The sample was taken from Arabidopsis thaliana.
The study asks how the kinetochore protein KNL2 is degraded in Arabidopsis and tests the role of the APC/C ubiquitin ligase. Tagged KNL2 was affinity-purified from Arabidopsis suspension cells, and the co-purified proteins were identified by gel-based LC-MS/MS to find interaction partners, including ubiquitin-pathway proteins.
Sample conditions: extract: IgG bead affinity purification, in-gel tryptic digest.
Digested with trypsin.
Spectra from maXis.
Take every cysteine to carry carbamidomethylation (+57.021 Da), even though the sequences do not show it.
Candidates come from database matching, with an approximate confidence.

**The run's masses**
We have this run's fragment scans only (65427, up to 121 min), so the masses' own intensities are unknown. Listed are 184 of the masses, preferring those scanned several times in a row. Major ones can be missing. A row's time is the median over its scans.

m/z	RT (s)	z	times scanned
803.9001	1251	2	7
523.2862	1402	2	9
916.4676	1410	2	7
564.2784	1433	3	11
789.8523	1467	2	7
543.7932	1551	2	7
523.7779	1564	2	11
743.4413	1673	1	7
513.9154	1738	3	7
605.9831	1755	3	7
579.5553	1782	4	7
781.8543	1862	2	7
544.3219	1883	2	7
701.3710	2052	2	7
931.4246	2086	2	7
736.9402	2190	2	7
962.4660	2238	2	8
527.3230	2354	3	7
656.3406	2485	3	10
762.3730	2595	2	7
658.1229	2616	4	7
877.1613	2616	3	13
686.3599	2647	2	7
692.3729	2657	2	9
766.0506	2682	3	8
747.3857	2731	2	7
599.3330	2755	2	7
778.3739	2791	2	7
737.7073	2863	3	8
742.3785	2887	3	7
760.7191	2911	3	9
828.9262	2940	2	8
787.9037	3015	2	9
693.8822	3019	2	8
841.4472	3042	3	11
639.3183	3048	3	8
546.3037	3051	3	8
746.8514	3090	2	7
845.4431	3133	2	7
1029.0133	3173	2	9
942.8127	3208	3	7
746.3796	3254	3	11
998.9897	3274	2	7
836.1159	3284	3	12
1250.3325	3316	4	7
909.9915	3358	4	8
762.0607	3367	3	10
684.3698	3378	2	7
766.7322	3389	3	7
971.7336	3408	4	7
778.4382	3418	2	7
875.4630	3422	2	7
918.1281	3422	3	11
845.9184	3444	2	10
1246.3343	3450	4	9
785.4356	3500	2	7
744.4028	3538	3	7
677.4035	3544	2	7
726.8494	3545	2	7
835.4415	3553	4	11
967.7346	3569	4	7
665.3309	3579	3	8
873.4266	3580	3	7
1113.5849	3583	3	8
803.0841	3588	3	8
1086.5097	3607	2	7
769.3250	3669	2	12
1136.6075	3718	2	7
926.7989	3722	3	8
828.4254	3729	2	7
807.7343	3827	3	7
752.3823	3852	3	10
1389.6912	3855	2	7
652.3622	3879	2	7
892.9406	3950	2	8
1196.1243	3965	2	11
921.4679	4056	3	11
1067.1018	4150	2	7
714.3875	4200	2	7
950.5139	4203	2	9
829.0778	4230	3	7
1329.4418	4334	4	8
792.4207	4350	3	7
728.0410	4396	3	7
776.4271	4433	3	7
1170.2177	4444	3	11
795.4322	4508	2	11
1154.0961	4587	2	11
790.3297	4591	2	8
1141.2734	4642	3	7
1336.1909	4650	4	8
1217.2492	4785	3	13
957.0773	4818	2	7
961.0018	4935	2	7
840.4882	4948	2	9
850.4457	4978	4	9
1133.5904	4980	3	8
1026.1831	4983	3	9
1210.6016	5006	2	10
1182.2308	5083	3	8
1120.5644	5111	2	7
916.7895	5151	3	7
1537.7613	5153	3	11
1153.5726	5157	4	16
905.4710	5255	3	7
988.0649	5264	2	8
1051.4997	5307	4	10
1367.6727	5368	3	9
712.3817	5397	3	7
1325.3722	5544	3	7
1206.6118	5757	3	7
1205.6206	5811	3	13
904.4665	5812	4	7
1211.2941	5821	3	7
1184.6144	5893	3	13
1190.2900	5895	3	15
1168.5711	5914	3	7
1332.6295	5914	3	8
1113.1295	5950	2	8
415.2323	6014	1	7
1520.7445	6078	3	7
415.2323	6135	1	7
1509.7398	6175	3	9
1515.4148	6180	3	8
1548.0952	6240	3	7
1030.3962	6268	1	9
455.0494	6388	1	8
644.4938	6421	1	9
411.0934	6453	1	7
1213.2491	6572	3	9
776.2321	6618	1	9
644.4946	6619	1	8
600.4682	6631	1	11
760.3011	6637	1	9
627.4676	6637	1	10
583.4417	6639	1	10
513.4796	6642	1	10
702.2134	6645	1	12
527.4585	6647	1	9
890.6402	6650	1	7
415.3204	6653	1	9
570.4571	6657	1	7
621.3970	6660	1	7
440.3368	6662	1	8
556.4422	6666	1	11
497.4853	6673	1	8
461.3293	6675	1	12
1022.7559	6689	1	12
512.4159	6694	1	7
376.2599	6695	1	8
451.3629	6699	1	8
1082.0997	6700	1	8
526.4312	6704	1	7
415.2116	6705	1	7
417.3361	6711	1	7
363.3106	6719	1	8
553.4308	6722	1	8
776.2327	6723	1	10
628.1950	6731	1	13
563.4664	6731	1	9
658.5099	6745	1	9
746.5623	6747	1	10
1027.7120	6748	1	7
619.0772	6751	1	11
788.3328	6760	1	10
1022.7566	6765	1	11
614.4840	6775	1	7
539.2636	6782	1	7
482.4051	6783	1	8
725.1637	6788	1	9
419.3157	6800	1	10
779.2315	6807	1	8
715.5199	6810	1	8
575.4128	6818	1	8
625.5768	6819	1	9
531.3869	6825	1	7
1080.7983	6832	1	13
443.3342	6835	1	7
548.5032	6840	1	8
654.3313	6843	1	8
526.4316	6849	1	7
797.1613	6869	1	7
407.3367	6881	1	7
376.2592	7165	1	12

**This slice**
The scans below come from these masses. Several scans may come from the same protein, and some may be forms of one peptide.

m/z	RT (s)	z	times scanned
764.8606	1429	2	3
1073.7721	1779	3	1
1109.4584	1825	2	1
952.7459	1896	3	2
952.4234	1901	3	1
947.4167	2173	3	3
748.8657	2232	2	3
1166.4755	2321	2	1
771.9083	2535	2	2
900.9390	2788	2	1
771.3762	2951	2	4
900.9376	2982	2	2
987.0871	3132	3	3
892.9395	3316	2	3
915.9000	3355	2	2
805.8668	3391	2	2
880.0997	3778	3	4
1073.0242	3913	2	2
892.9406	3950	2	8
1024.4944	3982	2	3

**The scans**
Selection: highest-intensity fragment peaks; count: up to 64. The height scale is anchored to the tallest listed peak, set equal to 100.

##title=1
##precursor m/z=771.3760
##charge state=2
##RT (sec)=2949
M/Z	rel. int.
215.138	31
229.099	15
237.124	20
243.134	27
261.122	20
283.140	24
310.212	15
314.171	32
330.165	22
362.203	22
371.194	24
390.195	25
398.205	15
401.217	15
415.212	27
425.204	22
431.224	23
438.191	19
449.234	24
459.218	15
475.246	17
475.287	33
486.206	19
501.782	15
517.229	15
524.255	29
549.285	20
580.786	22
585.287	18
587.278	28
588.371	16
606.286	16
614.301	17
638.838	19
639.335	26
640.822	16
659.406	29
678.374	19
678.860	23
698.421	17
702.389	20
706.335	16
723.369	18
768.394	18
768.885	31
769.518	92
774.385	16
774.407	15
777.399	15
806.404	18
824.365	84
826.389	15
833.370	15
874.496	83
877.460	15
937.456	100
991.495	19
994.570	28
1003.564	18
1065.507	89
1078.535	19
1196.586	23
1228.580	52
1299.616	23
Top hit: ELAYQICNEFVR
How sure: probable, 90%
Close rivals: none found
Peak annotations: a2 215.138; b2 243.134; b3 314.171; y8-H2O²⁺ 524.255; b5-H2O 587.278; y6 824.365; y7 937.456; y8 1065.507; y9 1228.580; y10 1299.616

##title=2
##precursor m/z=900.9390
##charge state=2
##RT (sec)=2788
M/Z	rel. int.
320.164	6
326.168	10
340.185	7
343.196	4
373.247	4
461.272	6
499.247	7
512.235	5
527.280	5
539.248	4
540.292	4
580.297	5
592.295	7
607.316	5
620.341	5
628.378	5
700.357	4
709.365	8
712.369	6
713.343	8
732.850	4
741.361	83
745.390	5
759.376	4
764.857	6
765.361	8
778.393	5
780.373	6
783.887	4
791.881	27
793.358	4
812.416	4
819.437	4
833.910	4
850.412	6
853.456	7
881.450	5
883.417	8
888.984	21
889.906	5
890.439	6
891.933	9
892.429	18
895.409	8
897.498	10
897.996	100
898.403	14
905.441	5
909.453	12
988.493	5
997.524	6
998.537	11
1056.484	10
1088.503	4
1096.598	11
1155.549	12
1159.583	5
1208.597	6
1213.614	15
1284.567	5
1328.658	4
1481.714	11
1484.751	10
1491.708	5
Top hit: AFTPTQVM(ox)GM(ox)MLSNLK
How sure: uncertain, 50%
Close rivals: AFTPTQVM(ox)GMM(ox)LSNLK (uncertain, 40%)
Positional isomers that this scan does not fully resolve.
Peak annotations (top candidate): b3 320.164; y4 461.272; y13-CH4SO²⁺ 709.365; y13-NH3²⁺ 732.850; y13²⁺ 741.361; b7 745.390; y14²⁺ 791.881; precursor-H2O²⁺ 891.933; b8 892.429; y8 909.453; y9 1056.484; y10 1155.549; y13 1481.714

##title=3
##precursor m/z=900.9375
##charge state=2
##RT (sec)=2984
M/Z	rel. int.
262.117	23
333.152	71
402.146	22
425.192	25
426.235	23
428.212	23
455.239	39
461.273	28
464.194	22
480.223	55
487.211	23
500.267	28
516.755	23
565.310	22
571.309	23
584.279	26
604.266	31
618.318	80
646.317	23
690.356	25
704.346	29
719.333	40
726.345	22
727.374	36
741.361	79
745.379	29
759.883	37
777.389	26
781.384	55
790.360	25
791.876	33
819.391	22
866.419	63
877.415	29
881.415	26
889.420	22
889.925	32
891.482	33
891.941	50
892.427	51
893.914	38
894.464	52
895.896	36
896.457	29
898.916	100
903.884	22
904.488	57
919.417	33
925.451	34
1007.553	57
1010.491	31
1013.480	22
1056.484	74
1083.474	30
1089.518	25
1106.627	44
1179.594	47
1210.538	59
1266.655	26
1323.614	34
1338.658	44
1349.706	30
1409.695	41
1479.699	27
Top hit: AFTPTQVMGM(ox)M(ox)LSNLK
How sure: favoured, 75%
Close rivals: AFTPTQVM(ox)GM(ox)MLSNLK (outside chance, 10%); AFTPTQVM(ox)GMM(ox)LSNLK (outside chance, 5%)
Positional isomers that this scan does not fully resolve.
Peak annotations (top candidate): y4 461.273; a6 618.318; b6 646.317; b7-H2O 727.374; y13²⁺ 741.361; b7 745.379; y14-CH4SO²⁺ 759.883; y14²⁺ 791.876; precursor-H2O²⁺ 891.941; precursor-NH3²⁺ 892.427; y8 925.451; y9 1056.484

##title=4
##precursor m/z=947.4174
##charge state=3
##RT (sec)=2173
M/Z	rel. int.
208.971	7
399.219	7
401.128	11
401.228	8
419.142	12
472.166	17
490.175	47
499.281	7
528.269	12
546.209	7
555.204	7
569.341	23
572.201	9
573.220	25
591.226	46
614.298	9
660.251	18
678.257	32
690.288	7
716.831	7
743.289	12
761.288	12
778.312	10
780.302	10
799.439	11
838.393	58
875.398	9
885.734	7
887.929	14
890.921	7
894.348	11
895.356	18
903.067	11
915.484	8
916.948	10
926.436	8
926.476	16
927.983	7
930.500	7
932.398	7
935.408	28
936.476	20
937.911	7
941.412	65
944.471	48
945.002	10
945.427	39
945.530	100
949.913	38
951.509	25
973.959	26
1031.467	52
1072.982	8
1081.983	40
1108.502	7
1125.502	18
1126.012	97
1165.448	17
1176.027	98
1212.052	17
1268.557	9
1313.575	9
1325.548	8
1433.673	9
Top hit: DTSDATSTDN(deam)GVPESAEKPVQMETDSK
How sure: probable, 85%
Close rivals: none found
Peak annotations: b4-H2O 401.128; b4 419.142; b5-H2O 472.166; b5 490.175; b6-H2O 573.220; b6 591.226; b7-H2O 660.251; b7 678.257; y13-NH3²⁺ 716.831; b8-H2O 761.288; y15²⁺ 838.393; y16²⁺ 887.929; b18-NH3²⁺ 895.356; precursor-H2O³⁺ 941.412; y18²⁺ 973.959; y19²⁺ 1031.467; y20-H2O²⁺ 1072.982; y20²⁺ 1081.983; y21²⁺ 1125.502; b12 1165.448; y22²⁺ 1176.027

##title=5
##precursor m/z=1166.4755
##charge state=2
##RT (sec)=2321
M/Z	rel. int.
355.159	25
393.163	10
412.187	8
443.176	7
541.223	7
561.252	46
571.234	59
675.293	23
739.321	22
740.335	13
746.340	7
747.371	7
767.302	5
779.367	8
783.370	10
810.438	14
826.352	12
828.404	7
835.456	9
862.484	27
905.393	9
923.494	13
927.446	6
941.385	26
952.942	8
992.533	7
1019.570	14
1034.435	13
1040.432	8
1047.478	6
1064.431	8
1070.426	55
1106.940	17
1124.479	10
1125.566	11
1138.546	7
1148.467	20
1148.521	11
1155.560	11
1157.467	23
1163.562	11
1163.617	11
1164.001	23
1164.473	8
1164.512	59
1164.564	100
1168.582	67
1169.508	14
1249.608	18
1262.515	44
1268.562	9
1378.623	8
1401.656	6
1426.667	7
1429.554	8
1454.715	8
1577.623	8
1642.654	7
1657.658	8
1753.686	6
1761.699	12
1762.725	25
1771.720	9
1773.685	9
Top hit: SEPEQPASDEPMETENPAEGST
How sure: secure, 99%
Close rivals: none found
Peak annotations: int(PEQ) 355.159; y4 393.163; b4 443.176; y6 561.252; b5 571.234; y7 675.293; b7 739.321; b8 826.352; y9 905.393; b9 941.385; y10 1034.435; b10 1070.426; precursor-H2O²⁺ 1157.467; y12 1262.515; b15 1657.658; b16-H2O 1753.686; y17 1761.699; b16 1771.720

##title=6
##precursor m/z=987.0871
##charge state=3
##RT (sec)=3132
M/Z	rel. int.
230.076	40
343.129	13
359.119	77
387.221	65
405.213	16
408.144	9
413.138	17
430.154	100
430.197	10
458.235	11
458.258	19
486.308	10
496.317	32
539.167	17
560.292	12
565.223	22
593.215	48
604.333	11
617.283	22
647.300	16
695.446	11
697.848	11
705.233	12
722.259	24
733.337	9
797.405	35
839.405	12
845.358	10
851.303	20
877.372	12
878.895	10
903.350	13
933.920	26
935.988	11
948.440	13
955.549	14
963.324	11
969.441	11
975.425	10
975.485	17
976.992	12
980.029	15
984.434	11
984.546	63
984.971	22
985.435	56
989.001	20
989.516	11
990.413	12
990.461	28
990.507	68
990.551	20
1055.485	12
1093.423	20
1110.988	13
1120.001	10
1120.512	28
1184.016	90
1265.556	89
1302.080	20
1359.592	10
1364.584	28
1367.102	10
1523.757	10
Top hit: DNEAYEEELLDYEEEDEKVPDSGNK
How sure: probable, 90%
Close rivals: none found
Peak annotations: b2 230.076; b3 359.119; y4 405.213; b4-NH3 413.138; b4 430.154; a5 565.223; b5 593.215; y6 617.283; b6-NH3 705.233; b6 722.259; b7 851.303; y15²⁺ 877.372; y16²⁺ 933.920; b8-NH3 963.324; y17²⁺ 990.461; b9 1093.423; y19-NH3²⁺ 1110.988; y20²⁺ 1184.016; y21²⁺ 1265.556

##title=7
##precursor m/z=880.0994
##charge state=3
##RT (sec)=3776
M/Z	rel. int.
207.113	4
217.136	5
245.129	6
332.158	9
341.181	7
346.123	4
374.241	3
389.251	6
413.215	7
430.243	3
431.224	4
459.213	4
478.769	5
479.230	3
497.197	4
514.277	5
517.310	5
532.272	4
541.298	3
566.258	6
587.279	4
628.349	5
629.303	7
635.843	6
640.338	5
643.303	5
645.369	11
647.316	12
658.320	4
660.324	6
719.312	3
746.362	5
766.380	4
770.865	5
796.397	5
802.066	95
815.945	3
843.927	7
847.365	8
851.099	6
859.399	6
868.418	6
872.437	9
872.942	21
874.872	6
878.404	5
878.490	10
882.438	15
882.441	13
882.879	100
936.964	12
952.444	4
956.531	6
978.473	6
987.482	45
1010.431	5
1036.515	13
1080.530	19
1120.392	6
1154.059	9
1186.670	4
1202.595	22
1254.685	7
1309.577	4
Top hit: SFPFSVTEGPDGYPLIHANYLGEK
How sure: probable, 90%
Close rivals: none found
Peak annotations: a2 207.113; b3 332.158; b4 479.230; int(PFSVT) 532.272; b5 566.258; b6-H2O 647.316; b7 766.380; y22³⁺ 802.066; y15²⁺ 843.927; y16²⁺ 872.437; y17²⁺ 936.964; b9 952.444; y18-H2O²⁺ 978.473; y18²⁺ 987.482; y20²⁺ 1080.530; y21²⁺ 1154.059; y22²⁺ 1202.595; y11 1254.685

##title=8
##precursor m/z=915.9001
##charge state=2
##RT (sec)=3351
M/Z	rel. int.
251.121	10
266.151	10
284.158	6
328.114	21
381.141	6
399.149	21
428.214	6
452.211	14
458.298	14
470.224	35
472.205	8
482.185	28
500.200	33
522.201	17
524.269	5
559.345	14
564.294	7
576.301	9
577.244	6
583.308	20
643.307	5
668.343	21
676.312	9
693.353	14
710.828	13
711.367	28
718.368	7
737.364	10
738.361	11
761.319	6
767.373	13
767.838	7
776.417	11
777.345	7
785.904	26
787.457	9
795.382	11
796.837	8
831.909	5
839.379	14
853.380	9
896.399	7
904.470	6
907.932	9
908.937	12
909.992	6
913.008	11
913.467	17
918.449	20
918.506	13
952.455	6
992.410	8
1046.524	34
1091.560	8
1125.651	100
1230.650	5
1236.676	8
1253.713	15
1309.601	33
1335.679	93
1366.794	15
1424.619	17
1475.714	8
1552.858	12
Top hit: FMQDPMEIYVDDEAK
How sure: probable, 90%
Close rivals: none found
Peak annotations: a2 251.121; b4 522.201; y5 577.244; y6 676.312; y13-H2O²⁺ 767.838; y7 839.379; y8 952.455; b8 992.410; y11 1309.601; y12 1424.619

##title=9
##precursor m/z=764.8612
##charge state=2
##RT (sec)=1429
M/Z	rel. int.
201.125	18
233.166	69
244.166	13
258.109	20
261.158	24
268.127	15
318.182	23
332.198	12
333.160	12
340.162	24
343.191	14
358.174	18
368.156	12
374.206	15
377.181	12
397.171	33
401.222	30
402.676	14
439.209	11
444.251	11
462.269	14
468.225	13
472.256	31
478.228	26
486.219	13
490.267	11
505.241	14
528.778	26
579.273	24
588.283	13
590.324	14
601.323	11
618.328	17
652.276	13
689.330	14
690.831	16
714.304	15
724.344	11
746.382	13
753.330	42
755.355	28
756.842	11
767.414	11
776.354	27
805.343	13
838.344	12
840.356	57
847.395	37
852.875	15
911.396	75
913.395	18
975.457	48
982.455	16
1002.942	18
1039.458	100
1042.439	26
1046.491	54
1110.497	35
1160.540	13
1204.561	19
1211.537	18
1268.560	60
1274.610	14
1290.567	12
Top hit: FIGTAGAASTM(ox)M(ox)NPK
How sure: secure, 99%
Close rivals: none found
Peak annotations: a2 233.166; y2 244.166; b2 261.158; b3 318.182; b4-H2O 401.222; a5 462.269; b5-H2O 472.256; b5 490.267; y4 505.241; y5-CH4SO 588.283; b7 618.328; y5 652.276; y6-CH4SO 689.330; y6 753.330; y7 840.356; y8-CH4SO 847.395; y8 911.396; y10-CH4SO 975.457; y10 1039.458; y11-CH4SO 1046.491; y11 1110.497; y13-CH4SO 1204.561; y12 1211.537; y13 1268.560

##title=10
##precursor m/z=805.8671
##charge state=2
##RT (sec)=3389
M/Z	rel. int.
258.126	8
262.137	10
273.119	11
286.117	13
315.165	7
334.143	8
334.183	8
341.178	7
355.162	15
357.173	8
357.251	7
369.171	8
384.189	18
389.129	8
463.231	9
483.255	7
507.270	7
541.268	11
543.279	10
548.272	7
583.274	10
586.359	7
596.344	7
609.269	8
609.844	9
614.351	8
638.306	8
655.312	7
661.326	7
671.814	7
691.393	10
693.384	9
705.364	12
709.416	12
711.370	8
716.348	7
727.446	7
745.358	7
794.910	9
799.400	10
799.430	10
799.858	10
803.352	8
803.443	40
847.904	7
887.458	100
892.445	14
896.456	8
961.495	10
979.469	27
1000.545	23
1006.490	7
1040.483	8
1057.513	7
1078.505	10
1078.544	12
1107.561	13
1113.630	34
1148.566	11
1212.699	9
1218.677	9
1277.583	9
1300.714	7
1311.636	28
Top hit: ELPEQIDTSTYMPS
How sure: uncertain, 60%
Close rivals: none found
Peak annotations: y3 334.143; b11 1277.583

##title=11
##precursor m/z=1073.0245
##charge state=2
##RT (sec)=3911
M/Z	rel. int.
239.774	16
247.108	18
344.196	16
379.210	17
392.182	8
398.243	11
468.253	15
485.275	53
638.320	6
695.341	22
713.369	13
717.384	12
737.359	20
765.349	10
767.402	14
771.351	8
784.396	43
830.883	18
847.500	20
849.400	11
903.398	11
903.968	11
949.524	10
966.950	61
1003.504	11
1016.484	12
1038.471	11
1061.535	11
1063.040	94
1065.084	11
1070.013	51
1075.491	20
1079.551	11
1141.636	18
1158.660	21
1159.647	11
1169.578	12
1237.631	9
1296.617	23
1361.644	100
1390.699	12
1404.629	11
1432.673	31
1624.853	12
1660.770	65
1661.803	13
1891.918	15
Top hit: VLSANPMAPLNIECLMDEK
How sure: uncertain, 60%
Close rivals: none found
Peak annotations: b5-NH3 468.253; b5 485.275; b7-H2O 695.341; b7 713.369; b8 784.396; y14²⁺ 830.883; y17²⁺ 966.950; y11 1361.644; y12 1432.673; y14 1660.770

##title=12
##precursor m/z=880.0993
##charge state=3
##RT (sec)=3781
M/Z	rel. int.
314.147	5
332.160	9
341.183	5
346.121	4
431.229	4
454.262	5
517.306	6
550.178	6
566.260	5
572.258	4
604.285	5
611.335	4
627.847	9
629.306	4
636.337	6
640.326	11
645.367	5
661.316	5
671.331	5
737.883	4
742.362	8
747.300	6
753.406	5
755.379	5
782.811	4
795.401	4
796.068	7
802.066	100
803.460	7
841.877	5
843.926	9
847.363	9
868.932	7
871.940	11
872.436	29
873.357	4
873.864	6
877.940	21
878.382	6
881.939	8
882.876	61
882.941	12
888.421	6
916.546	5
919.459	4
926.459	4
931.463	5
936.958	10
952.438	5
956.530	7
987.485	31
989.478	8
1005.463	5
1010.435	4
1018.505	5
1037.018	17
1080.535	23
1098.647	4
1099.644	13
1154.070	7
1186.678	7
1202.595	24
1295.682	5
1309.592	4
Same precursor as scan 7 and at about the same time. Shared peaks include that scan's y15²⁺, y16²⁺, y17²⁺, y18²⁺, y20²⁺, y21²⁺, y22²⁺ and y22³⁺.
Top hit: SFPFSVTEGPDGYPLIHANYLGEK
How sure: secure, 99%
Close rivals: none found
Peak annotations: b3-H2O 314.147; b3 332.160; int(PFSV) 431.229; b5 566.260; y11²⁺ 627.847; int(PFSVTE) 661.316; y13²⁺ 737.883; y14²⁺ 795.401; y22³⁺ 802.066; y15²⁺ 843.926; y16²⁺ 872.436; y8 931.463; y17²⁺ 936.958; b9 952.438; y18²⁺ 987.485; y19²⁺ 1037.018; y20²⁺ 1080.535; y21²⁺ 1154.070; y22²⁺ 1202.595

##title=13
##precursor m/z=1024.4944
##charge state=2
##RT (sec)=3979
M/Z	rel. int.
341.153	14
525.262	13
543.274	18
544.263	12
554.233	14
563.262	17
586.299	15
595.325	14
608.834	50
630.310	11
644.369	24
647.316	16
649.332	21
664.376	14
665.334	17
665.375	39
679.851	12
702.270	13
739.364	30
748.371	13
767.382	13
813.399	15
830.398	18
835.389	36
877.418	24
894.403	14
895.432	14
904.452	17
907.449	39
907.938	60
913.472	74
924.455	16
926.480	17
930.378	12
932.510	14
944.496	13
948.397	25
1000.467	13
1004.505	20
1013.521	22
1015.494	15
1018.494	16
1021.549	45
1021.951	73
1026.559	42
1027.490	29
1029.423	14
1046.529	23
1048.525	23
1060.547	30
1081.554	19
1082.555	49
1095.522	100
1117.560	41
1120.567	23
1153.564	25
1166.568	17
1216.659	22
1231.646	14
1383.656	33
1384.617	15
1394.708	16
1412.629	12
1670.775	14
Top hit: SFPFSVTEGPDGYPLIHAN
How sure: favoured, 65%
Close rivals: none found
Peak annotations: y3 341.153; b6-H2O 647.316; y6 664.376; b6 665.334; b7-H2O 748.371; b8-H2O 877.418; b8 895.432; y17²⁺ 907.449; precursor-H2O²⁺ 1015.494; y11 1153.564; y13 1383.656; b13 1384.617

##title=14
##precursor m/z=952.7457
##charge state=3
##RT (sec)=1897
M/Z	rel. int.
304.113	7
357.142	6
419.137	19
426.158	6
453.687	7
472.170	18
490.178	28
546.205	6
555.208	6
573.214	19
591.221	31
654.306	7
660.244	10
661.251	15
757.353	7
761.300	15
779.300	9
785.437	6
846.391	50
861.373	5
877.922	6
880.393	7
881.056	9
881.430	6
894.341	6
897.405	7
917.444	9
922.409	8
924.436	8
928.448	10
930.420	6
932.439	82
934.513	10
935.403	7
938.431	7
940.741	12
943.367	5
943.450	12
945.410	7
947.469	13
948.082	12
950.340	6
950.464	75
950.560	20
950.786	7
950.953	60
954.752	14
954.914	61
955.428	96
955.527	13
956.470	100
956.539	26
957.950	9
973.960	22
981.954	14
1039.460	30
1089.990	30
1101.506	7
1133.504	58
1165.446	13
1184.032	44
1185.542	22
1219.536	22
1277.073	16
Compared with scan 4, the neutral mass is about 15.98 Da heavier. Shared peaks include scan 4's b4, b5, b6 and b12. Moved by the same mass, divided by the ion's charge: scan 4's y15²⁺ to 846.391, y18²⁺ to 981.954, y19²⁺ to 1039.460, y20²⁺ to 1089.990, y21²⁺ to 1133.504.
Top hit: DTSDATSTDN(deam)GVPESAEKPVQM(ox)ETDSK
How sure: probable, 90%
Close rivals: none found
Peak annotations: b3 304.113; b4 419.137; b5-H2O 472.170; b5 490.178; b6-H2O 573.214; b6 591.221; y11²⁺ 654.306; b7-H2O 660.244; b8-H2O 761.300; b8 779.300; y15²⁺ 846.391; b9 894.341; y17²⁺ 924.436; y8-H2O 935.403; y18²⁺ 981.954; y19²⁺ 1039.460; y20²⁺ 1089.990; y21-CH4SO²⁺ 1101.506; y21²⁺ 1133.504; b12 1165.446; y22²⁺ 1184.032; y23²⁺ 1219.536; y24²⁺ 1277.073

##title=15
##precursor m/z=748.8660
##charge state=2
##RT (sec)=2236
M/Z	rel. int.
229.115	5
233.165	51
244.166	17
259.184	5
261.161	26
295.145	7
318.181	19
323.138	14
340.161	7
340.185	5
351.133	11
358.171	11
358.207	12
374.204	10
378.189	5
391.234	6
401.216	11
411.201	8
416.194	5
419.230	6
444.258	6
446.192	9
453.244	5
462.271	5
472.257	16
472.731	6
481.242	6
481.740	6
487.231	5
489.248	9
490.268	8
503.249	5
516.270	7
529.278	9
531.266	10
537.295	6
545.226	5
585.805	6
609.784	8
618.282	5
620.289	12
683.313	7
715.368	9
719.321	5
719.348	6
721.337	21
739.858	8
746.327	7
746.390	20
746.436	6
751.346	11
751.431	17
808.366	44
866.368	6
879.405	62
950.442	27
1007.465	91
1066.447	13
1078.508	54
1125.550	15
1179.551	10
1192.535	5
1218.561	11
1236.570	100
Relative to scan 9, this peptide measures about 31.99 Da lighter. The peaks in common include scan 9's b2, b3, b5 and y2. Shifted by that mass: scan 9's y5 to 620.289, y6 to 721.337, y7 to 808.366, y8 to 879.405, y10 to 1007.465.
Top hit: FIGTAGAASTMMNPK
How sure: secure, 99%
Close rivals: none found
Peak annotations: a2 233.165; y2 244.166; b2 261.161; b3 318.181; y3 358.207; a4 391.234; b4-H2O 401.216; b4 419.230; a5 462.271; b5-H2O 472.257; y4 489.248; b5 490.268; b6-H2O 529.278; y13-H2O²⁺ 609.784; y5 620.289; y6 721.337; precursor-H2O²⁺ 739.858; y7 808.366; y8 879.405; y9 950.442; y10 1007.465; y11 1078.508; y12 1179.551; y13-H2O 1218.561; y13 1236.570

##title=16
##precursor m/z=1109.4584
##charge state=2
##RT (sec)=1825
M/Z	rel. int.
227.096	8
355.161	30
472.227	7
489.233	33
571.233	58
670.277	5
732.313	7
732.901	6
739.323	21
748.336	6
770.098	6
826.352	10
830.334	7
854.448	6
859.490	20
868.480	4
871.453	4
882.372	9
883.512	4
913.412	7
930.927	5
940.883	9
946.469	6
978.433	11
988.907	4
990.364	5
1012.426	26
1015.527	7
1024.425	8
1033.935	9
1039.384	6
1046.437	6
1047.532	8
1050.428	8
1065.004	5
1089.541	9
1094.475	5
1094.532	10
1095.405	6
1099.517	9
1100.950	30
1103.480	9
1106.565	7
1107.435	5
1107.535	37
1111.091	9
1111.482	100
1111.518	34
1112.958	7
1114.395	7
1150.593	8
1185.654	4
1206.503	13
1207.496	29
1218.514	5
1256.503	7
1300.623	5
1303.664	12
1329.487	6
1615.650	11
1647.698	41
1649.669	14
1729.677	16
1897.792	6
Top hit: SEPEQPASGEPM(ox)ETENPAGGST
How sure: probable, 90%
Close rivals: none found
Peak annotations: int(PEQ) 355.161; y6 489.233; b5 571.233; y8 732.313; b7 739.323; b8 826.352; b10 1012.426; precursor-NH3²⁺ 1100.950; y12 1206.503; b12 1256.503; b15 1615.650; y17 1647.698; b16 1729.677; b18 1897.792

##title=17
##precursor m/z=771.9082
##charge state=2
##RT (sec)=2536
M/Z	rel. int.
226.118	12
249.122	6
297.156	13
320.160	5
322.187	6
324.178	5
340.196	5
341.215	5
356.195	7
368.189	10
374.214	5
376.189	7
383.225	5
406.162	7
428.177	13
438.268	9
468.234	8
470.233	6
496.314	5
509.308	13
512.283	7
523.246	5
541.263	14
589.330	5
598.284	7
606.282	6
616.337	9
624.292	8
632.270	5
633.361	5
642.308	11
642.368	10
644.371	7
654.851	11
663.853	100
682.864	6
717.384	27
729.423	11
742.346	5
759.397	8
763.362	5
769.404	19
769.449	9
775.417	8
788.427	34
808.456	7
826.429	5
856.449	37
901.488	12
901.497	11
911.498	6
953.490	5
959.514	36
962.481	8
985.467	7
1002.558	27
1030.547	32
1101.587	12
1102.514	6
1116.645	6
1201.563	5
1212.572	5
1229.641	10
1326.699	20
Top hit: SGDPALTLAGAVQSQK
How sure: probable, 90%
Close rivals: none found
Peak annotations: int(GAVQ) 356.195; int(PALT) 383.225; b5 428.177; int(PALTL) 496.314; b6-H2O 523.246; b6 541.263; y5 589.330; b7-H2O 624.292; y13-H2O²⁺ 633.361; b7 642.308; y13²⁺ 642.368; y7 717.384; y8 788.427; b9 826.429; y9 901.497; y10 1002.558

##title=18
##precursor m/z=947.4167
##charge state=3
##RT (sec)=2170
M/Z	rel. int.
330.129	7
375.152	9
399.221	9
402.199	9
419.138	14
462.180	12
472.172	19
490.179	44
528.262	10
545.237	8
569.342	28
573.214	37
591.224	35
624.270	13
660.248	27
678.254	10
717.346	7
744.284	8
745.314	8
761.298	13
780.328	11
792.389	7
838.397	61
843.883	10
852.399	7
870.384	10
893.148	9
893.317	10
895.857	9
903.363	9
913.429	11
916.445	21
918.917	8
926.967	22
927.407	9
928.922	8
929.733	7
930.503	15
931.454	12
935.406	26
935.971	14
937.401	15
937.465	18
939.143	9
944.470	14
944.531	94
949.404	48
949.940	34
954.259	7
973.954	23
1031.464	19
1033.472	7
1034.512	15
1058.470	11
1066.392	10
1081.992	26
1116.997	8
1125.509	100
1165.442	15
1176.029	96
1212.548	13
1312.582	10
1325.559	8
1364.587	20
Same precursor as scan 4 and at about the same time. The peaks in common include scan 4's b7, b12, y15²⁺, y18²⁺, y19²⁺, y20²⁺, y21²⁺ and y22²⁺.
Top hit: DTSDATSTDN(deam)GVPESAEKPVQMETDSK
How sure: probable, 90%
Close rivals: none found
Peak annotations: int(TSDA) 375.152; b4 419.138; a5 462.180; b5-H2O 472.172; b5 490.179; b6-H2O 573.214; b6 591.224; b7-H2O 660.248; b7 678.254; b8-H2O 761.298; y15²⁺ 838.397; y17²⁺ 916.445; y18²⁺ 973.954; y19²⁺ 1031.464; b11 1066.392; y20²⁺ 1081.992; y21-NH3²⁺ 1116.997; y21²⁺ 1125.509; b12 1165.442; y22²⁺ 1176.029; y25²⁺ 1312.582

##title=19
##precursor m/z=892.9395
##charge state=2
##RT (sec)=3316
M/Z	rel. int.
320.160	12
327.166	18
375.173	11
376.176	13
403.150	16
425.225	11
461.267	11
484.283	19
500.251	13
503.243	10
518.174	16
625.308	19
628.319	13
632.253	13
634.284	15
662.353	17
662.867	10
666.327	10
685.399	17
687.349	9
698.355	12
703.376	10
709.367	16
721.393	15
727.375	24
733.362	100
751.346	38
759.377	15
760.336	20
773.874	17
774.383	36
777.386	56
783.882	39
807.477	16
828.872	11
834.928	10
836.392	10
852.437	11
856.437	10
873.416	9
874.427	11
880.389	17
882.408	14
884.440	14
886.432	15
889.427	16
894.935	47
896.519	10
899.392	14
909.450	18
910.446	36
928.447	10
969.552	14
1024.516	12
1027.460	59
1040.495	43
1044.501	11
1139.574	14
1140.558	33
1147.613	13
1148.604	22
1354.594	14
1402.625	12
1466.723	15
Top hit: AFTPTQVMGMM(ox)LSNLK
How sure: probable, 95%
Close rivals: none found
Peak annotations: b3 320.160; int(PTQ) 327.166; y4 461.267; b5-H2O 500.251; y11-H2O²⁺ 625.308; b6-H2O 628.319; y6-H2O 703.376; y6 721.393; b7-H2O 727.375; y13²⁺ 733.362; y14²⁺ 783.882; y7 852.437; precursor-NH3²⁺ 884.440; y8 909.450; y9 1040.495; y10 1139.574

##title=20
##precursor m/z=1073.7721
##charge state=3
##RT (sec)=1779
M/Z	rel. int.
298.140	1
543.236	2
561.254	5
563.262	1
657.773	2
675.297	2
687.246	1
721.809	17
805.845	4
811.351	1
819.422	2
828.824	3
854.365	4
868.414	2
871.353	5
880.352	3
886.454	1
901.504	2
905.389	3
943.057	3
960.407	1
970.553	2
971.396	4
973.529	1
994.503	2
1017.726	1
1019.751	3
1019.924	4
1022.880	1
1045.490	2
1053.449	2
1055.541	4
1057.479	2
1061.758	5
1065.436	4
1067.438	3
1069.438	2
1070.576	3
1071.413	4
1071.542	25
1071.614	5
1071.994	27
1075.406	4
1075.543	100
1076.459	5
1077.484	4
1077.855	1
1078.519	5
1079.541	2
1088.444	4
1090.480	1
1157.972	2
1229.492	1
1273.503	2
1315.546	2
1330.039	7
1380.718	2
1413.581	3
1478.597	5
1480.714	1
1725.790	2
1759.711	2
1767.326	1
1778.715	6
Against scan 5, the neutral mass is about 887.36 Da heavier. Shared peaks include scan 5's y6, y7 and y9.
Top hit: GGEQADEGKSEPEQPASDEPM(ox)ETENPAEGST
How sure: probable, 90%
Close rivals: none found
Peak annotations: int(PAE) 298.140; y6-H2O 543.236; y6 561.254; b13²⁺ 657.773; y7 675.297; b7 687.246; b14²⁺ 721.809; b16²⁺ 805.845; b9-H2O 854.365; y9 905.389; b19²⁺ 971.396; b20²⁺ 1019.924; b11-NH3 1071.413; b11 1088.444; b22²⁺ 1157.972; y23-H2O²⁺ 1229.492; b25²⁺ 1330.039; b28²⁺ 1478.597; y17-H2O 1759.711

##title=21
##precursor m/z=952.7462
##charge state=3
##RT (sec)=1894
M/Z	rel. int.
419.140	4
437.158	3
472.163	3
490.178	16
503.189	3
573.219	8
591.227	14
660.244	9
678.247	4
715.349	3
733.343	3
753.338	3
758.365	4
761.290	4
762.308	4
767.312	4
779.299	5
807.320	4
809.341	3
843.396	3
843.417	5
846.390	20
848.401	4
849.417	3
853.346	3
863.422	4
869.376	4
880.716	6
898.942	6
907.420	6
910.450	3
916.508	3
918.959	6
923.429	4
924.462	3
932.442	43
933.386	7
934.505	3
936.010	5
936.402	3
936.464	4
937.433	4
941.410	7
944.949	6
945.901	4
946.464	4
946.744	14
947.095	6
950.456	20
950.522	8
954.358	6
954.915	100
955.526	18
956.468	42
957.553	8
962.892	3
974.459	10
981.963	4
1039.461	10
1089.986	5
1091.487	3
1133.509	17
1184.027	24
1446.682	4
The same precursor as scan 14 and at about the same time. The peaks in common include that scan's b5, b6, b8, y15²⁺, y19²⁺, y20²⁺, y21²⁺ and y22²⁺.
Top hit: DTSDATSTDN(deam)GVPESAEKPVQM(ox)ETDSK
How sure: probable, 85%
Close rivals: none found
Peak annotations: b4 419.140; b5-H2O 472.163; b5 490.178; b6-H2O 573.219; b6 591.227; b7-H2O 660.244; y13²⁺ 733.343; b8-H2O 761.290; b8 779.299; y15²⁺ 846.390; y25³⁺ 880.716; y8-NH3 936.402; precursor-H2O³⁺ 946.744; y19²⁺ 1039.461; y20²⁺ 1089.986; y21²⁺ 1133.509; y22²⁺ 1184.027

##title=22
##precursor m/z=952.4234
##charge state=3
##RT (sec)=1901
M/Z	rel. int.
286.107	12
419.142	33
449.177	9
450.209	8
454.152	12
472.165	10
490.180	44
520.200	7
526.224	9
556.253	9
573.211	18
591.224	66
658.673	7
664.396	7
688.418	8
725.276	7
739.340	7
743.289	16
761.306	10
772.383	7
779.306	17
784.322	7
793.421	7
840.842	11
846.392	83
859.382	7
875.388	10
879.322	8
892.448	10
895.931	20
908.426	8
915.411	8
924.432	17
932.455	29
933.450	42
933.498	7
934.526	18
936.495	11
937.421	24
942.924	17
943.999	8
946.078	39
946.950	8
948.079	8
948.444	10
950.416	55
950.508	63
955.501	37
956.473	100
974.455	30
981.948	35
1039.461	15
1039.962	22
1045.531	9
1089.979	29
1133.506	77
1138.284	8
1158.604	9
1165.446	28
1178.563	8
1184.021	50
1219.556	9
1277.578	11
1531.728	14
Against scan 14, the neutral mass is about 0.97 Da lighter. Recurring here: that scan's b4, b5, b6, b8, y15²⁺ and y17²⁺.
Top hit: DTSDATSTDNGVPESAEKPVQM(ox)ETDSK
How sure: probable, 90%
Close rivals: none found
Peak annotations: b3-H2O 286.107; b4 419.142; b5-H2O 472.165; b5 490.180; b6-H2O 573.211; b6 591.224; b8-H2O 761.306; b8 779.306; y15²⁺ 846.392; y16²⁺ 895.931; y17²⁺ 924.432; b19-H2O²⁺ 942.924; y10 1178.563

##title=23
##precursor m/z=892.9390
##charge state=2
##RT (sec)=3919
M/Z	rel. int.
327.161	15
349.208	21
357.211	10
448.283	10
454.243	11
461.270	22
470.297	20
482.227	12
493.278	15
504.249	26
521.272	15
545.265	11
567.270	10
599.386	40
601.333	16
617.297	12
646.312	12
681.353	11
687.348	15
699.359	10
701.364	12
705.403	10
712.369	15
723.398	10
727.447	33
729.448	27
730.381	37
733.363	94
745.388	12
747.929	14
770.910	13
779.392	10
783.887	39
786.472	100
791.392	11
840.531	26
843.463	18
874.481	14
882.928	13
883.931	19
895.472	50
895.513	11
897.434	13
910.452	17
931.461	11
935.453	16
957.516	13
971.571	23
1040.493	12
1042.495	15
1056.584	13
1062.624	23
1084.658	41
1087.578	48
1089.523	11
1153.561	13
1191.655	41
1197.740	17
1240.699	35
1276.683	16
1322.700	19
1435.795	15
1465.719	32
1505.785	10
Same precursor as scan 19, but 10 min later. A modification may sit on another residue here, which would move the fragments between the two sites. Recurring here: scan 19's y4, y9, y13²⁺ and y14²⁺.
Top hit: AFTPTQVM(ox)GMMLSNLK
How sure: uncertain, 60%
Close rivals: AFTPTQVMGM(ox)MLSNLK (outside chance, 25%)
Positional isomers that this scan does not fully resolve.
Peak annotations (top candidate): y3-NH3 357.211; y4 461.270; y13-CH4SO²⁺ 701.364; y13²⁺ 733.363; b7 745.388; y14²⁺ 783.887; precursor-H2O²⁺ 883.931; y9 1040.493; y13 1465.719

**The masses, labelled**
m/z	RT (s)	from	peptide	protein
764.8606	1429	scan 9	FIGTAGAASTM(ox)M(ox)NPK	HSP70-14 (or a close relative)
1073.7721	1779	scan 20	GGEQADEGKSEPEQPASDEPM(ox)ETENPAEGST	a variant or close relative of HSP70-14
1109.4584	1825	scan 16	SEPEQPASGEPM(ox)ETENPAGGST	a variant or close relative of HSP70-14
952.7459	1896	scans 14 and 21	DTSDATSTDN(deam)GVPESAEKPVQM(ox)ETDSK	a variant or close relative of HSP70-14
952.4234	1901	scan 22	DTSDATSTDNGVPESAEKPVQM(ox)ETDSK	a variant or close relative of HSP70-14
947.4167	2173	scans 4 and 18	DTSDATSTDN(deam)GVPESAEKPVQMETDSK	a variant or close relative of HSP70-14
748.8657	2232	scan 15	FIGTAGAASTMMNPK	HSP70-14 (or a close relative)
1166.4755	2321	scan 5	SEPEQPASDEPMETENPAEGST	a variant or close relative of HSP70-14
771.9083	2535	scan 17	SGDPALTLAGAVQSQK	PHYE
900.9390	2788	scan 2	AFTPTQVM(ox)GM(ox)MLSNLK (site uncertain)	HSP70-14 (or a close relative)
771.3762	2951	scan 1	ELAYQICNEFVR	RH56
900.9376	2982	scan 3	AFTPTQVMGM(ox)M(ox)LSNLK (site uncertain)	HSP70-14 (or a close relative)
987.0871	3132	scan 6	DNEAYEEELLDYEEEDEKVPDSGNK	RH56
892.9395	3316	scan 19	AFTPTQVMGMM(ox)LSNLK	HSP70-14 (or a close relative)
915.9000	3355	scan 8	FMQDPMEIYVDDEAK	RH56
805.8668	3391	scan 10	ELPEQIDTSTYMPS (uncertain)	RH56 (or a close relative), if the peptide is right
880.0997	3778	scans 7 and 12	SFPFSVTEGPDGYPLIHANYLGEK	a variant or close relative of HSP70-14
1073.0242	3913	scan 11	VLSANPMAPLNIECLMDEK (uncertain)	a variant or close relative of HSP70-14, if the peptide is right
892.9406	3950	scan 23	AFTPTQVM(ox)GMMLSNLK (site uncertain)	HSP70-14 (or a close relative)
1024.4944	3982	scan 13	SFPFSVTEGPDGYPLIHAN (uncertain)	a variant or close relative of HSP70-14, if the peptide is right

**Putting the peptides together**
- Scans 1, 6 and 8: 3 peptides of DEAD-box ATP-dependent RNA helicase 56 (RH56, Q9LFN6). These scans cover residues 6-30, 125-136 and 243-257 of its 427 residues. Scan 10 may belong here too.
- Scans 2, 3, 4, 5, 7, 9, 12, 14, 15, 16, 18, 19, 20, 21, 22 and 23: 7 peptides of Heat shock 70 kDa protein 14 (HSP70-14, Q9S7C0) or of its close relatives. Scans 11 and 13 may belong here too.